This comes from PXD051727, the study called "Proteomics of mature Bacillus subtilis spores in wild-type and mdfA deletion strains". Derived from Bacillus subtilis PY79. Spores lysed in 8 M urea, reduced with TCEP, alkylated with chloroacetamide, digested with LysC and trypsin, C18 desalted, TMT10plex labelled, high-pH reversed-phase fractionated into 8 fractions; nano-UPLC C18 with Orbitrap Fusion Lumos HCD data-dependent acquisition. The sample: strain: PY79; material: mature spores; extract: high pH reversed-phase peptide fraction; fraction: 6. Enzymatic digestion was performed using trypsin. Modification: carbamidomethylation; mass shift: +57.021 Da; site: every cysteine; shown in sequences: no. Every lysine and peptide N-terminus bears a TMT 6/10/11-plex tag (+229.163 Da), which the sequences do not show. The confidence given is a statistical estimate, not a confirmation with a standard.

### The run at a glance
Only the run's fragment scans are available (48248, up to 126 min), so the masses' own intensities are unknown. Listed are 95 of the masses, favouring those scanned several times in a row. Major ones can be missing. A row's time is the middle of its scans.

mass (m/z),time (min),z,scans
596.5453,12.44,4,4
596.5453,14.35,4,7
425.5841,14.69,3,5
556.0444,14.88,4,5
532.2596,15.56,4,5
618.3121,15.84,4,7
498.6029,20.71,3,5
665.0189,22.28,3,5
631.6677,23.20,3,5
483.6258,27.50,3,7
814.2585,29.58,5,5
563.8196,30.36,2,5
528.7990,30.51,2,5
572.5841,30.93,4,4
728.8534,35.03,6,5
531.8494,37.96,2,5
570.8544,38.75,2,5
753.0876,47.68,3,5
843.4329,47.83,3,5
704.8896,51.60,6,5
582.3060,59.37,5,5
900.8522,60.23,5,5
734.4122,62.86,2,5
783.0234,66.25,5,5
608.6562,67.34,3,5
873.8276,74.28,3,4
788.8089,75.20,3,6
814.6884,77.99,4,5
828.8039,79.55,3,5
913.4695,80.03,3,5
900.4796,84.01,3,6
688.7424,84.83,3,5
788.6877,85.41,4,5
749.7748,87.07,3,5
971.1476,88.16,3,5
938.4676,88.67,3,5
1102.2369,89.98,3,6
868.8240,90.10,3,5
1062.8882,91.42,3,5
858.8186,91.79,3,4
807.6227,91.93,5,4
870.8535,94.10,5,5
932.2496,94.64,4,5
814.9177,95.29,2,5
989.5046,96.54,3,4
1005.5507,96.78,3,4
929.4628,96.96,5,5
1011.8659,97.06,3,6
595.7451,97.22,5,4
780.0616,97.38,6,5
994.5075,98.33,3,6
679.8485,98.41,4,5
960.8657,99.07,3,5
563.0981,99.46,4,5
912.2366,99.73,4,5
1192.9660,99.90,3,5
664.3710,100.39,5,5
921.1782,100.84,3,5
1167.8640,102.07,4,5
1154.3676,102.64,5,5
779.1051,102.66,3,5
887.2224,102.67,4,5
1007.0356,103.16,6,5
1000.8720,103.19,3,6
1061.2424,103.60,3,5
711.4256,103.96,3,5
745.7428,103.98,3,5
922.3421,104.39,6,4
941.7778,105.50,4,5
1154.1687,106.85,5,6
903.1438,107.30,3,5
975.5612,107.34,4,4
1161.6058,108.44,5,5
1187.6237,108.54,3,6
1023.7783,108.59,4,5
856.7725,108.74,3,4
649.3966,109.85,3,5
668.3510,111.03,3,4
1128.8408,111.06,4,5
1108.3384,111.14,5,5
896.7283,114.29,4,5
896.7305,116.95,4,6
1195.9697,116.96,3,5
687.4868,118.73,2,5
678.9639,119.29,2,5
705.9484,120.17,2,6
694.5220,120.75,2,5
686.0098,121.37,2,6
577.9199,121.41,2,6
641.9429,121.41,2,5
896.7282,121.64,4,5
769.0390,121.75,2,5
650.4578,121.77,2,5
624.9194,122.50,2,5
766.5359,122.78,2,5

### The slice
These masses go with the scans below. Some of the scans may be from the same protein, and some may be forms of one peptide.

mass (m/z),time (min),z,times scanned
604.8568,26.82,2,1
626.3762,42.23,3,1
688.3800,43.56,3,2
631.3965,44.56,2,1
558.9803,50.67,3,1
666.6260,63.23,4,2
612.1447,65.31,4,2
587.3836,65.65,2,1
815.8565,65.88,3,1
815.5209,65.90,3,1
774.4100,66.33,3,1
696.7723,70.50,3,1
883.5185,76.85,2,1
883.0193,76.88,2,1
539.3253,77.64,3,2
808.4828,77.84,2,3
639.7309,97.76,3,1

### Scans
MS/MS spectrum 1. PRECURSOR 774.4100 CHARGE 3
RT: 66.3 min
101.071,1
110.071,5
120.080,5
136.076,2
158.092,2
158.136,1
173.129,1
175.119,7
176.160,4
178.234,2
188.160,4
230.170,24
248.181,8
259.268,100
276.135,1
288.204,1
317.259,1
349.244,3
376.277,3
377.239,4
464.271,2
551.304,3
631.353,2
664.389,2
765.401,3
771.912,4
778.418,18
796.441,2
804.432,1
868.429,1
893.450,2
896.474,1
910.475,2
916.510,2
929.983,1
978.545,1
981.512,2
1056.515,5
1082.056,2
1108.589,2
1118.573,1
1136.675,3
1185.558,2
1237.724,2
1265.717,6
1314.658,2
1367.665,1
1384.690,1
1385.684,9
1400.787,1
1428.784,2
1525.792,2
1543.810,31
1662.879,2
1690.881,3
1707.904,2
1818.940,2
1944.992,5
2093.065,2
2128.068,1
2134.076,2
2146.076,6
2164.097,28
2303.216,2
Sequence: FSSLDKEYDFQQSIR
Assignment confidence: secure
Protein: Uncharacterized protein YozQ (yozQ, Q7WY68)
Fragment matches: 101.07: imm. Q; 120.08: imm. F; 136.08: imm. Y; 158.09: y1-NH3; 175.12: y1; 230.17: intact tag; 288.20: y2; 349.24: a1; 377.24: b1; 464.27: b2; 551.30: b3; 631.35: y5; 664.39: b4; 765.40: int DKEY; 771.91: y10²⁺; 778.42: y6; 893.45: y7; 1056.52: y8; 1136.68: b6; 1185.56: y9; 1237.72: a7; 1265.72: b7; 1400.79: a8; 1428.78: b8; 1525.79: b9-H2O; 1543.81: b9; 1662.88: a10; 1690.88: b10; 1818.94: b11; 1944.99: y14

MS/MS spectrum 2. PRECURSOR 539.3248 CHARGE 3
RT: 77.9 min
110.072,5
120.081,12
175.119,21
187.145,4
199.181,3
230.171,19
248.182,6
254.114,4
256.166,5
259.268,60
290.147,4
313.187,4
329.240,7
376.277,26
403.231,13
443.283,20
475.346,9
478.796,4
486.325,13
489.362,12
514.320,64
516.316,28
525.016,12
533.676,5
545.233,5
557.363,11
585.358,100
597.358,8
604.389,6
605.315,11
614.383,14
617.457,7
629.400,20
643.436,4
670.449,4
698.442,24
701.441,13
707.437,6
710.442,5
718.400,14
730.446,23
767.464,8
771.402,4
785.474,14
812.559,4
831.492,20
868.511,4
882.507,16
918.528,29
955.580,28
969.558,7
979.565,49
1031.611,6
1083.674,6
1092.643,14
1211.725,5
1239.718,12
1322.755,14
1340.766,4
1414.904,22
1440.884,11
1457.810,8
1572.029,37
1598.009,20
Sequence: VNAAISTTLLLDR
Assignment confidence: secure
Protein: 5'-methylthioadenosine/S-adenosylhomocysteine nucleosidase (mtnN, O32028)
Fragment matches: 175.12: y1; 230.17: intact tag; 256.17: int AAI; 290.15: y2; 329.24: b1; 403.23: y3; 443.28: b2; 486.33: a3; 514.32: b3; 516.32: y4; 557.36: a4; 585.36: b4; 629.40: y5; 670.45: a5; 698.44: b5; 730.45: y6; 767.46: b6-H2O; 785.47: b6; 831.49: y7; 868.51: b7-H2O; 918.53: y8; 969.56: b8-H2O; 1031.61: y9

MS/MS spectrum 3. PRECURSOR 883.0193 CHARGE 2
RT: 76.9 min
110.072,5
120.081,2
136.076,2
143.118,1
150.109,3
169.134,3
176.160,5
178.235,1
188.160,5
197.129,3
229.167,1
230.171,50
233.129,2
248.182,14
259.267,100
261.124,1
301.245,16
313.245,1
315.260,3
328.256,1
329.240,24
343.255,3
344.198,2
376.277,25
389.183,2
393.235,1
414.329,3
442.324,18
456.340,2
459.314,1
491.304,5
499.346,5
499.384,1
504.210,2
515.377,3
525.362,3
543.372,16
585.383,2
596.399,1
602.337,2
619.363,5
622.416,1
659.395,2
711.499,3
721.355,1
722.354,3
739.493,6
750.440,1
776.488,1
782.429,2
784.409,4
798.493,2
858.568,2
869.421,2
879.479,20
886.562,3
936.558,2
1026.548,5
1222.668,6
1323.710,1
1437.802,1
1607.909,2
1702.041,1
Sequence: VLTPVFPYQDK
Assignment confidence: secure
Protein: Uncharacterized protein YwjB (ywjB, P45862)
Fragment matches: 120.08: imm. F; 136.08: imm. Y; 169.13: int PV-CO; 197.13: int PV; 230.17: intact tag; 233.13: int PY-CO; 261.12: int PY; 301.25: a1; 329.24: b1; 344.20: int PVF; 376.28: y1; 389.18: int PYQ; 414.33: a2; 442.32: b2; 491.30: y2; 504.21: int PYQD; 515.38: a3; 525.36: b3-H2O; 543.37: b3; 602.34: y3-NH3; 619.36: y3; 622.42: b4-H2O; 711.50: a5; 739.49: b5; 782.43: y4; 858.57: a6; 879.48: y5; 886.56: b6; 1026.55: y6; 1222.67: y8; 1323.71: y9

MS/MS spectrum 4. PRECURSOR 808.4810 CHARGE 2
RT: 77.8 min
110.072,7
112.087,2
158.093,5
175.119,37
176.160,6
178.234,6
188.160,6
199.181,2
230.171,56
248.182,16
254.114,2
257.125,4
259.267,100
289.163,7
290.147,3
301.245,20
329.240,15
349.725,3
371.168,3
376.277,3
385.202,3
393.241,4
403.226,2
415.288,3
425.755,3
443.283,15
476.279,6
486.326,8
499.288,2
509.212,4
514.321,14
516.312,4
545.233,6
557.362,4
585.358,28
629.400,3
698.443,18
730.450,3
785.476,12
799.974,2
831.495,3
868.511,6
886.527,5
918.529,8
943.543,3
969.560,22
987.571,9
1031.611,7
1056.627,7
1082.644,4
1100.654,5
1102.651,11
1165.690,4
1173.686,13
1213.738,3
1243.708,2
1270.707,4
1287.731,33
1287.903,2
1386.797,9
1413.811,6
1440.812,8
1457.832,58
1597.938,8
The same neutral mass as scan 2, in a different charge state and at about the same time. Shared peaks include that scan's y1, y2, y4, y5, y6, y7, y8 and y9.
Sequence: VNAAISTTLLLDR
Assignment confidence: secure
Protein: 5'-methylthioadenosine/S-adenosylhomocysteine nucleosidase (mtnN, O32028)
Fragment matches: 112.09: imm. R-NH3; 158.09: y1-NH3; 175.12: y1; 230.17: intact tag; 257.13: int NAA; 290.15: y2; 301.25: a1; 329.24: b1; 415.29: a2; 443.28: b2; 486.33: a3; 499.29: y4-NH3; 514.32: b3; 516.31: y4; 557.36: a4; 585.36: b4; 629.40: y5; 698.44: b5; 730.45: y6; 785.48: b6; 799.97: p-NH3²⁺; 831.50: y7; 868.51: b7-H2O; 886.53: b7; 918.53: y8; 969.56: b8-H2O; 987.57: b8; 1031.61: y9; 1082.64: b9-H2O; 1100.65: b9; 1102.65: y10; 1173.69: y11; 1213.74: b10; 1270.71: y12-NH3; 1287.73: y12

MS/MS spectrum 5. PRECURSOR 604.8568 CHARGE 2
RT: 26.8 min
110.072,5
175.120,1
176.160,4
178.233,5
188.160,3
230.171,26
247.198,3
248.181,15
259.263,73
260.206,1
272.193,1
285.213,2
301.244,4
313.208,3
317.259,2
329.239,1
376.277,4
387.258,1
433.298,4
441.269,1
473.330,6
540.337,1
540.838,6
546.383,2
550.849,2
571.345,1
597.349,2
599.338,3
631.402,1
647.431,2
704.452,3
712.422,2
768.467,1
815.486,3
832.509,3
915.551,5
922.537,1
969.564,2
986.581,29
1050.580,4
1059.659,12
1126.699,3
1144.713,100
Sequence: M(ox)QGTLGK
Assignment confidence: probable
Protein: Uncharacterized protein YxaI (yxaI, P42108)
Fragment matches: 230.17: intact tag; 376.28: y1; 433.30: y2; 441.27: b2-CH4SO; 546.38: y3; 599.34: b4-CH4SO; 647.43: y4; 704.45: y5; 712.42: b5-CH4SO; 815.49: y6-NH3; 832.51: y6

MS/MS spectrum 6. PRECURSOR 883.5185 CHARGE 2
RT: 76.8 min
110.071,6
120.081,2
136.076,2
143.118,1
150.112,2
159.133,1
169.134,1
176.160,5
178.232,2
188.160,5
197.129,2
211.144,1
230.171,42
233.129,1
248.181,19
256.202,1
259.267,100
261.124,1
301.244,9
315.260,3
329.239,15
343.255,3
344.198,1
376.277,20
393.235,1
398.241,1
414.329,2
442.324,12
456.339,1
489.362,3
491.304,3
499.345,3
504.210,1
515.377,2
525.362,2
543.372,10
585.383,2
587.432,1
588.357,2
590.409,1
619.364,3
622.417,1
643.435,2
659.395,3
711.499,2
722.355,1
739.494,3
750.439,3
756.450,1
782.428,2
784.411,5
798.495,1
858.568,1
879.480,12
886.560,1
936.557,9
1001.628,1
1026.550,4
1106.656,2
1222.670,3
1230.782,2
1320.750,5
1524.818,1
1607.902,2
Sequence: VLTPVFPYQDK at M+1
Assignment confidence: secure
Protein: Uncharacterized protein YwjB (ywjB, P45862)
Fragment matches: 120.08: imm. F; 136.08: imm. Y; 230.17: intact tag; 301.24: a1; 329.24: b1; 344.20: int PVF; 376.28: y1; 414.33: a2; 442.32: b2; 491.30: y2; 504.21: int PYQD; 515.38: a3; 525.36: b3-H2O; 543.37: b3; 619.36: y3; 622.42: b4-H2O; 711.50: a5; 739.49: b5; 782.43: y4; 858.57: a6; 879.48: y5; 886.56: b6; 1026.55: y6; 1222.67: y8

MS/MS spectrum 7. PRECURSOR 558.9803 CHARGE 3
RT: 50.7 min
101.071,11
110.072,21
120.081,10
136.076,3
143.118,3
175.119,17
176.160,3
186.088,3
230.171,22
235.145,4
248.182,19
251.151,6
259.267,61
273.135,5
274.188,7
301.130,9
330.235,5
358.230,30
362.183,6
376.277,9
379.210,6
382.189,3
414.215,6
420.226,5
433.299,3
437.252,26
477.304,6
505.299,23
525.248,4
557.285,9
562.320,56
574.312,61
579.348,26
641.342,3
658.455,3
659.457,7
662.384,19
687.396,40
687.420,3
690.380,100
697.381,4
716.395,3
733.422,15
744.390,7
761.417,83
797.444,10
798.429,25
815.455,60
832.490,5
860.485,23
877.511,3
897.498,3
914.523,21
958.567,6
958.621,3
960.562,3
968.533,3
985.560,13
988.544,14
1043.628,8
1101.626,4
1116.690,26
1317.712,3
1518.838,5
Sequence: QFGQAVQLHYVR
Assignment confidence: secure
Protein: Uncharacterized protein YwjB (ywjB, P45862)
Fragment matches: 101.07: imm. Q; 110.07: imm. H; 120.08: imm. F; 136.08: imm. Y; 175.12: y1; 186.09: int GQ; 230.17: intact tag; 251.15: int LH; 273.14: int HY-CO; 274.19: y2; 301.13: int HY; 330.24: a1; 358.23: b1; 379.21: int QLH; 414.22: int LHY; 420.23: y3-NH3; 437.25: y3; 477.30: a2; 505.30: b2; 557.29: y4-NH3; 562.32: b3; 574.31: y4; 662.38: a4; 687.40: y5; 690.38: b4; 733.42: a5; 744.39: b5-NH3; 761.42: b5; 798.43: y6-NH3; 815.46: y6; 832.49: a6; 860.49: b6; 897.50: y7-NH3; 914.52: y7; 968.53: y8-NH3; 985.56: y8; 988.54: b7; 1101.63: b8; 1317.71: y11

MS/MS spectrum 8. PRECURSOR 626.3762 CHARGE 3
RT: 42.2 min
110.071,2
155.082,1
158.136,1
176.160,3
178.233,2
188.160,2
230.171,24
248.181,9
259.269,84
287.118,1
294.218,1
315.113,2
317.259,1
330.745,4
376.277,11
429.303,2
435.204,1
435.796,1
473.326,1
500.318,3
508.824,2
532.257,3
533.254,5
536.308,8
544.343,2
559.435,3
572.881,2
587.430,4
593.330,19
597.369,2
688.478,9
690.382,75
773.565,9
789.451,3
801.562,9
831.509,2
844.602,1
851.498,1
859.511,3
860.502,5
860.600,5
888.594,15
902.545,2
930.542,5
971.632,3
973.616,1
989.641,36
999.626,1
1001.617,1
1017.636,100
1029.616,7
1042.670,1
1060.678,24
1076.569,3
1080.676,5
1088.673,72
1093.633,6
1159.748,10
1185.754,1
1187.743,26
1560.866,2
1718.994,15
Sequence: KTISEAVPGCK
Assignment confidence: secure
Protein: Ribonuclease M5 (rnmV, P37547)
Fragment matches: 155.08: int PG; 230.17: intact tag; 294.22: b1²⁺; 315.11: int PGC; 376.28: y1; 435.80: b4-H2O²⁺; 500.32: b5-H2O²⁺; 536.31: y2; 559.44: a1; 587.43: b1; 593.33: y3; 688.48: b2; 690.38: y4; 773.57: a3; 789.45: y5; 801.56: b3; 860.60: a4; 888.59: b4; 989.64: a5; 999.63: b5-H2O; 1017.64: b5; 1060.68: a6; 1076.57: y8; 1088.67: b6; 1159.75: a7; 1187.74: b7

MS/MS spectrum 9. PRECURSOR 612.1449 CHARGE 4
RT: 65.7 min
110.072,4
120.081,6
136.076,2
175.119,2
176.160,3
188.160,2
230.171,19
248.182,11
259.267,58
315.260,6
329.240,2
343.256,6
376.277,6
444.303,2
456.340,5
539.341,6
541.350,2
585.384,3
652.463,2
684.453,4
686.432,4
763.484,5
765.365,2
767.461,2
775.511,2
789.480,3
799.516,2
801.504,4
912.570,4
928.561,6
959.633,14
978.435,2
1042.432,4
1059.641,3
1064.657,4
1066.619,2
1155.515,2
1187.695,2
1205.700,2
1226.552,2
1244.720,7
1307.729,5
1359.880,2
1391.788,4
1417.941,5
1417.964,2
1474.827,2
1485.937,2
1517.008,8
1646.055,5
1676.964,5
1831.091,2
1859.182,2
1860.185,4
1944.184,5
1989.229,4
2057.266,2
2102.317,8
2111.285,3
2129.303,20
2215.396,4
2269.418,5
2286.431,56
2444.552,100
Sequence: IIETLEVTKPEKK at M+1
Assignment confidence: secure
Protein: Uncharacterized protein YkzE (ykzE, O31659)
Fragment matches: 230.17: intact tag; 315.26: a1; 343.26: b1; 376.28: y1; 456.34: b2; 585.38: b3; 686.43: b4; 799.52: b5; 928.56: b6; 959.63: y4; 1417.94: y6; 1485.94: b9; 1517.01: y7; 1646.06: y8; 1860.19: y10; 1989.23: y11; 2102.32: y12; 2444.55: p

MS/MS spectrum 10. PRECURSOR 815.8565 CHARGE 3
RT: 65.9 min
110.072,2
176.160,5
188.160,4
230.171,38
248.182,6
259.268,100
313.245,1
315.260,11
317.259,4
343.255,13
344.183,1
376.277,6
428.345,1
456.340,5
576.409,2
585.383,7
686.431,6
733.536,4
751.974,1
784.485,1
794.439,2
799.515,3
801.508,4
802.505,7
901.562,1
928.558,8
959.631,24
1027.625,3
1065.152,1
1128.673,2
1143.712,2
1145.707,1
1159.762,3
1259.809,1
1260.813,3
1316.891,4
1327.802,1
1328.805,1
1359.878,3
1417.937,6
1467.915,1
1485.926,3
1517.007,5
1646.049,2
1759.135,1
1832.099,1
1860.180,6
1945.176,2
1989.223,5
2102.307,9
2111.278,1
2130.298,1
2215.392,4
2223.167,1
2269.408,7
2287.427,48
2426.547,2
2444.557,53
Sequence: IIETLEVTKPEKK at M+1
Assignment confidence: secure
Protein: Uncharacterized protein YkzE (ykzE, O31659)
Fragment matches: 230.17: intact tag; 315.26: a1; 343.26: b1; 344.18: int IET; 376.28: y1; 428.35: a2; 456.34: b2; 585.38: b3; 686.43: b4; 733.54: y2; 799.52: b5; 928.56: b6; 959.63: y4; 1027.63: b7; 1128.67: b8; 1316.89: y5; 1417.94: y6; 1467.92: b9-H2O; 1485.93: b9; 1517.01: y7; 1646.05: y8; 1759.14: y9; 1860.18: y10; 1989.22: y11; 2102.31: y12; 2444.56: p

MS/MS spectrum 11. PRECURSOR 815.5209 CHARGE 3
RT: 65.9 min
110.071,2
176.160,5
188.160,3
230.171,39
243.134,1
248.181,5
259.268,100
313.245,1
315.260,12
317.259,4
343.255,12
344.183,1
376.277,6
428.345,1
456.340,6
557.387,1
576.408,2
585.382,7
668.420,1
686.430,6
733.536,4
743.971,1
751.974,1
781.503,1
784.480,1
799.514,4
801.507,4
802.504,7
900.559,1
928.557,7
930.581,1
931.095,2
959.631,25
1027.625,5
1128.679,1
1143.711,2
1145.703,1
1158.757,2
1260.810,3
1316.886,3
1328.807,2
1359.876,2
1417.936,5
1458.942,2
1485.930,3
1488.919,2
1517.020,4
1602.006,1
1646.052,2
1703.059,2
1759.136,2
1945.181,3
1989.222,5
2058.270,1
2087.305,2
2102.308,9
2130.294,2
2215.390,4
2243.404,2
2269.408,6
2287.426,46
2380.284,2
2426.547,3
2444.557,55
Sequence: IIETLEVTKPEKK
Assignment confidence: secure
Protein: Uncharacterized protein YkzE (ykzE, O31659)
Fragment matches: 230.17: intact tag; 315.26: a1; 343.26: b1; 344.18: int IET; 376.28: y1; 428.35: a2; 456.34: b2; 557.39: a3; 585.38: b3; 668.42: b4-H2O; 686.43: b4; 733.54: y2; 781.50: b5-H2O; 799.51: b5; 900.56: a6; 928.56: b6; 959.63: y4; 1027.63: b7; 1128.68: b8; 1316.89: y5; 1417.94: y6; 1485.93: b9; 1646.05: y8; 1759.14: y9; 1989.22: y11; 2102.31: y12; 2444.56: p

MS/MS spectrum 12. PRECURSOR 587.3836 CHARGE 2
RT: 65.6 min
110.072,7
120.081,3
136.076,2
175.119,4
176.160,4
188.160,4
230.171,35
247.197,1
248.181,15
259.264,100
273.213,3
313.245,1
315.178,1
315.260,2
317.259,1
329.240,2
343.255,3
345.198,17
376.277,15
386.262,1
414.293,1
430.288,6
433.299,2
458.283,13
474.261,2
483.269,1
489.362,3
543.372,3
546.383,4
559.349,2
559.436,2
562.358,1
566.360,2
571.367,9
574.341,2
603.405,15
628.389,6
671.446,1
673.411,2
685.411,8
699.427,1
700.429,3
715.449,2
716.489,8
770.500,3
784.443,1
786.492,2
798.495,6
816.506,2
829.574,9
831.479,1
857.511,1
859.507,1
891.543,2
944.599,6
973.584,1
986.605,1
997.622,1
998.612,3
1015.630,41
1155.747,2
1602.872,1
Sequence: DLLGGLK
Assignment confidence: uncertain
Not ruled out: DLIGGIK [uncertain]
The I/L forms fit the peaks equally well.
Protein: Adenylate kinase (adk, P16304) (or a close relative)
Fragment matches (top candidate): 230.17: intact tag; 345.20: b1; 376.28: y1; 430.29: a2; 458.28: b2; 489.36: y2; 543.37: a3; 546.38: y3; 571.37: b3; 603.41: y4; 628.39: b4; 685.41: b5; 716.49: y5; 770.50: a6; 798.50: b6; 829.57: y6

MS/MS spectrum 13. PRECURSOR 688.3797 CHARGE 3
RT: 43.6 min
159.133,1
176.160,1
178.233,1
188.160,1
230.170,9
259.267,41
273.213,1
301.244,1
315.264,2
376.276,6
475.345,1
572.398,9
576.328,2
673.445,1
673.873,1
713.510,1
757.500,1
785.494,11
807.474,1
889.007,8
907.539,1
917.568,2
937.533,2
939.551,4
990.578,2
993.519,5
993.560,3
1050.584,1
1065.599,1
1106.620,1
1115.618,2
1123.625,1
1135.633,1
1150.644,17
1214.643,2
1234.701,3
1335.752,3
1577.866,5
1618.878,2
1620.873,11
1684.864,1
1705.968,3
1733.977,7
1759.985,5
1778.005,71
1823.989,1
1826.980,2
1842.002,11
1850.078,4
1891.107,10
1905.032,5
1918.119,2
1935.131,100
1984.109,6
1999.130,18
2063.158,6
Sequence: unknown

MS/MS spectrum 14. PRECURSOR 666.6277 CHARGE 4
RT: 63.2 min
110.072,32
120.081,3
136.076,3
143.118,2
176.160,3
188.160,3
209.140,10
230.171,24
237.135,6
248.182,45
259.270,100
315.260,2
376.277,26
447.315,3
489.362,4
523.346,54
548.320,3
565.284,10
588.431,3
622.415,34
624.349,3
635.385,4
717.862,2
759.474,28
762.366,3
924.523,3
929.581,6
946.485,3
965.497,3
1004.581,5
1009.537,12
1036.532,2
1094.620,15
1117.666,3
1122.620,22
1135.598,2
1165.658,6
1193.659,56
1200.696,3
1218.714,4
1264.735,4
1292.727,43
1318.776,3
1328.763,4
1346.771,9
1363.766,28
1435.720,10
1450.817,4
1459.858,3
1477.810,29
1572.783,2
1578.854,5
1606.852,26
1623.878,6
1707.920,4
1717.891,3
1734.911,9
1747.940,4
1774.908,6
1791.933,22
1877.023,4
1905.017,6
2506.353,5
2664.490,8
Sequence: unknown

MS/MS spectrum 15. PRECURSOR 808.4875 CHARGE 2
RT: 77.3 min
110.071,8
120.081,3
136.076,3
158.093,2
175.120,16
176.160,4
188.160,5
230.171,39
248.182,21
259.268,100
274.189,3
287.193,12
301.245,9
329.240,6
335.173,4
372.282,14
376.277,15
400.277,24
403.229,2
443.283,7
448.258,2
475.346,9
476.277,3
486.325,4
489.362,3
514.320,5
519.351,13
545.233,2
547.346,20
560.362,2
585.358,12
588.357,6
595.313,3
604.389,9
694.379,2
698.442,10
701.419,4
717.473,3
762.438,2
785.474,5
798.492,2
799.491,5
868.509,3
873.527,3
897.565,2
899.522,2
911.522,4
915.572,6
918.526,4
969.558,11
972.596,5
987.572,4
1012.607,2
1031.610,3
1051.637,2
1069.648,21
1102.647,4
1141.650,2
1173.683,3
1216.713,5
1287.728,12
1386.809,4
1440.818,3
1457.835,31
Same neutral mass as scan 2, in a different charge state. The peaks in common include that scan's b3, b4, b5, b6, y1, y3, y8 and y9.
Sequence: VNAAISTTLLLDR
Assignment confidence: probable
Protein: 5'-methylthioadenosine/S-adenosylhomocysteine nucleosidase (mtnN, O32028)
Fragment matches: 158.09: y1-NH3; 175.12: y1; 230.17: intact tag; 301.25: a1; 329.24: b1; 403.23: y3; 443.28: b2; 486.33: a3; 514.32: b3; 585.36: b4; 698.44: b5; 785.47: b6; 868.51: b7-H2O; 918.53: y8; 969.56: b8-H2O; 987.57: b8; 1031.61: y9; 1102.65: y10; 1173.68: y11; 1287.73: y12

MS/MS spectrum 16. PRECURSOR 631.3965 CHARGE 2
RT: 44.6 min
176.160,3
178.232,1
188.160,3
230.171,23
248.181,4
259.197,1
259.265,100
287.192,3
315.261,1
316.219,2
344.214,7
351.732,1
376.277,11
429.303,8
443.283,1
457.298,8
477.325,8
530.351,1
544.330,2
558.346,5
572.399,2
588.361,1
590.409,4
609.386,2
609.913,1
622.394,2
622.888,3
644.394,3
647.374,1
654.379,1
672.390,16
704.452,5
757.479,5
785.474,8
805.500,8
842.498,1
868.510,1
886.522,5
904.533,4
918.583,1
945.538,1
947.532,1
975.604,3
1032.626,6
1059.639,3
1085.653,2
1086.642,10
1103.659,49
Sequence: GGITNLTK
Assignment confidence: secure
Protein: Uncharacterized oxidoreductase YxbG (yxbG, P46331)
Fragment matches: 230.17: intact tag; 259.20: a1; 287.19: b1; 316.22: a2; 344.21: b2; 376.28: y1; 429.30: a3; 457.30: b3; 477.33: y2; 530.35: a4; 558.35: b4; 572.40: y3-H2O; 590.41: y3; 622.39: p-H2O²⁺; 622.89: p-NH3²⁺; 644.39: a5; 654.38: b5-H2O; 672.39: b5; 704.45: y4; 757.48: a6; 785.47: b6; 805.50: y5; 868.51: b7-H2O; 886.52: b7; 918.58: y6; 975.60: y7

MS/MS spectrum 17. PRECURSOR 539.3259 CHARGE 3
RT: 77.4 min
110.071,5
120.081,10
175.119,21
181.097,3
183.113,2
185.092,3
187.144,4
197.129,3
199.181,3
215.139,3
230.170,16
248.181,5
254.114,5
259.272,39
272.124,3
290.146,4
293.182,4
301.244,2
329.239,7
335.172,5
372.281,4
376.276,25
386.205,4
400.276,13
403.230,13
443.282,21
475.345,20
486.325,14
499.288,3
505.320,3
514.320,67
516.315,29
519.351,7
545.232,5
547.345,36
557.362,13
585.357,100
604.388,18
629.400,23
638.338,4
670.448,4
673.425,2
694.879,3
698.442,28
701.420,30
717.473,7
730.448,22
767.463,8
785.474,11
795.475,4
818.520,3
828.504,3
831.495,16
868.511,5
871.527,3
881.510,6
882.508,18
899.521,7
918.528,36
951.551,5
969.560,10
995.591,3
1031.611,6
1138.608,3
The same precursor as scan 2. The peaks in common include scan 2's y2, y3, y4, y5, y6, y7, y8 and y9.
Sequence: VNAAISTTLLLDR
Assignment confidence: secure
Protein: 5'-methylthioadenosine/S-adenosylhomocysteine nucleosidase (mtnN, O32028)
Fragment matches: 175.12: y1; 187.14: int TL-CO; 197.13: int TL-H2O; 215.14: int TL; 230.17: intact tag; 290.15: y2; 301.24: a1; 329.24: b1; 386.21: y3-NH3; 403.23: y3; 443.28: b2; 486.33: a3; 499.29: y4-NH3; 514.32: b3; 516.32: y4; 557.36: a4; 585.36: b4; 629.40: y5; 670.45: a5; 698.44: b5; 730.45: y6; 767.46: b6-H2O; 785.47: b6; 831.50: y7; 868.51: b7-H2O; 918.53: y8; 969.56: b8-H2O; 1031.61: y9

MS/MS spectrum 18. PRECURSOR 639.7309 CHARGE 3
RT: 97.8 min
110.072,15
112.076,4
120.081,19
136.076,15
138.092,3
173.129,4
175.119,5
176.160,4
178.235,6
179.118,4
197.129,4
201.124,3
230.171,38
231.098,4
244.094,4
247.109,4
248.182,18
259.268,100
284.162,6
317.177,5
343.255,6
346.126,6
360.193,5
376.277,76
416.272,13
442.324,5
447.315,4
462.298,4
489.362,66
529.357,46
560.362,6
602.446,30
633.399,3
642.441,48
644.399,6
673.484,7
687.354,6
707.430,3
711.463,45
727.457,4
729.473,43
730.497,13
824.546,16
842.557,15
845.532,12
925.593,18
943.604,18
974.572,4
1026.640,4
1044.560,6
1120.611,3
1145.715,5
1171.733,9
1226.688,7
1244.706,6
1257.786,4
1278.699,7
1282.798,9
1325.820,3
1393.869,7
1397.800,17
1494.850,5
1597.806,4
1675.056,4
Sequence: SVLISLTEDGALLK
Assignment confidence: probable
Protein: Organic hydroperoxide resistance transcriptional regulator (ohrR, O34777)
Fragment matches: 173.13: int IS-CO; 201.12: int IS; 230.17: intact tag; 231.10: int TE; 244.09: int DGA; 346.13: int TED; 376.28: y1; 416.27: b2; 489.36: y2; 529.36: b3; 602.45: y3; 642.44: b4; 673.48: y4; 711.46: b5-H2O; 729.47: b5; 824.55: b6-H2O; 842.56: b6; 845.53: y6; 925.59: b7-H2O; 943.60: b7; 974.57: y7; 1226.69: b10-H2O; 1244.71: b10

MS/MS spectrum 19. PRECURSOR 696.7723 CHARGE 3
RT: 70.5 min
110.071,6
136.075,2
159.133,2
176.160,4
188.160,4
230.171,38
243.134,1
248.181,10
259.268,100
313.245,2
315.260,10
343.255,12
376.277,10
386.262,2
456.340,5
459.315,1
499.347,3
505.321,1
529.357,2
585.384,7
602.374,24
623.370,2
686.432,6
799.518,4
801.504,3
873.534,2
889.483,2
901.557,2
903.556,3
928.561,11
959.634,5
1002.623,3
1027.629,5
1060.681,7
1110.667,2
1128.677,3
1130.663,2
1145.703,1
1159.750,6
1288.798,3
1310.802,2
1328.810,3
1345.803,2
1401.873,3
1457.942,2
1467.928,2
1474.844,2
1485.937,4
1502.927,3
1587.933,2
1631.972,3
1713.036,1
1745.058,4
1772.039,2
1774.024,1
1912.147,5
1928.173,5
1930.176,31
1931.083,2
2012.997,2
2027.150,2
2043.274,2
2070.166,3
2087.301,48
Sequence: IIETLEVTKPEK at M+1
Assignment confidence: secure
Protein: Uncharacterized protein YkzE (ykzE, O31659)
Fragment matches: 230.17: intact tag; 315.26: a1; 343.26: b1; 376.28: y1; 456.34: b2; 505.32: y2; 585.38: b3; 602.37: y3; 686.43: b4; 799.52: b5; 928.56: b6; 959.63: y4; 1027.63: b7; 1060.68: y5; 1110.67: b8-H2O; 1128.68: b8; 1159.75: y6; 1288.80: y7; 1401.87: y8; 1457.94: a9; 1467.93: b9-H2O; 1485.94: b9; 1502.93: y9; 1631.97: y10; 1745.06: y11; 2087.30: p

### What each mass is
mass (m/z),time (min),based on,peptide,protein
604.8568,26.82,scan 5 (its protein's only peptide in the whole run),M(ox)QGTLGK,yxaI (rests on one peptide)
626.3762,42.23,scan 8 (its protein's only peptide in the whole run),KTISEAVPGCK,rnmV (rests on one peptide)
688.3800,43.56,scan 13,no label,-
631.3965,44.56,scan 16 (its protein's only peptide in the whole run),GGITNLTK,yxbG (rests on one peptide)
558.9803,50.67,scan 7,QFGQAVQLHYVR,ywjB
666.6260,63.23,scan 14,no label,-
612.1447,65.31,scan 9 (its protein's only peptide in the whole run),IIETLEVTKPEKK at M+1,ykzE (rests on one peptide)
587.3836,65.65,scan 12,DLLGGLK (I or L uncertain),adk (or a close relative)
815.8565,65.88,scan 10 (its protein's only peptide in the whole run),IIETLEVTKPEKK at M+1,ykzE (rests on one peptide)
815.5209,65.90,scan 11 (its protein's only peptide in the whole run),IIETLEVTKPEKK,ykzE (rests on one peptide)
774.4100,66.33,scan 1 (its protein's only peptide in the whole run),FSSLDKEYDFQQSIR,yozQ (rests on one peptide)
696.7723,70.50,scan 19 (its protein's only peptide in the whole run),IIETLEVTKPEK at M+1,ykzE (rests on one peptide)
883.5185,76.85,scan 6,VLTPVFPYQDK at M+1,ywjB
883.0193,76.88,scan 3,VLTPVFPYQDK,ywjB
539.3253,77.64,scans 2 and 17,VNAAISTTLLLDR,mtnN
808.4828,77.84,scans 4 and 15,VNAAISTTLLLDR,mtnN
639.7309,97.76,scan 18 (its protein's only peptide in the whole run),SVLISLTEDGALLK,ohrR (rests on one peptide)

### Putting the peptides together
- Scans 3, 6 and 7: 2 peptides of Uncharacterized protein YwjB (ywjB, P45862). These scans cover residues 60-70 and 162-173 of its 174 residues.
- Scans 9, 10, 11 and 19: 2 peptides of Uncharacterized protein YkzE (ykzE, O31659). These scans cover residues 38-50 of its 58 residues.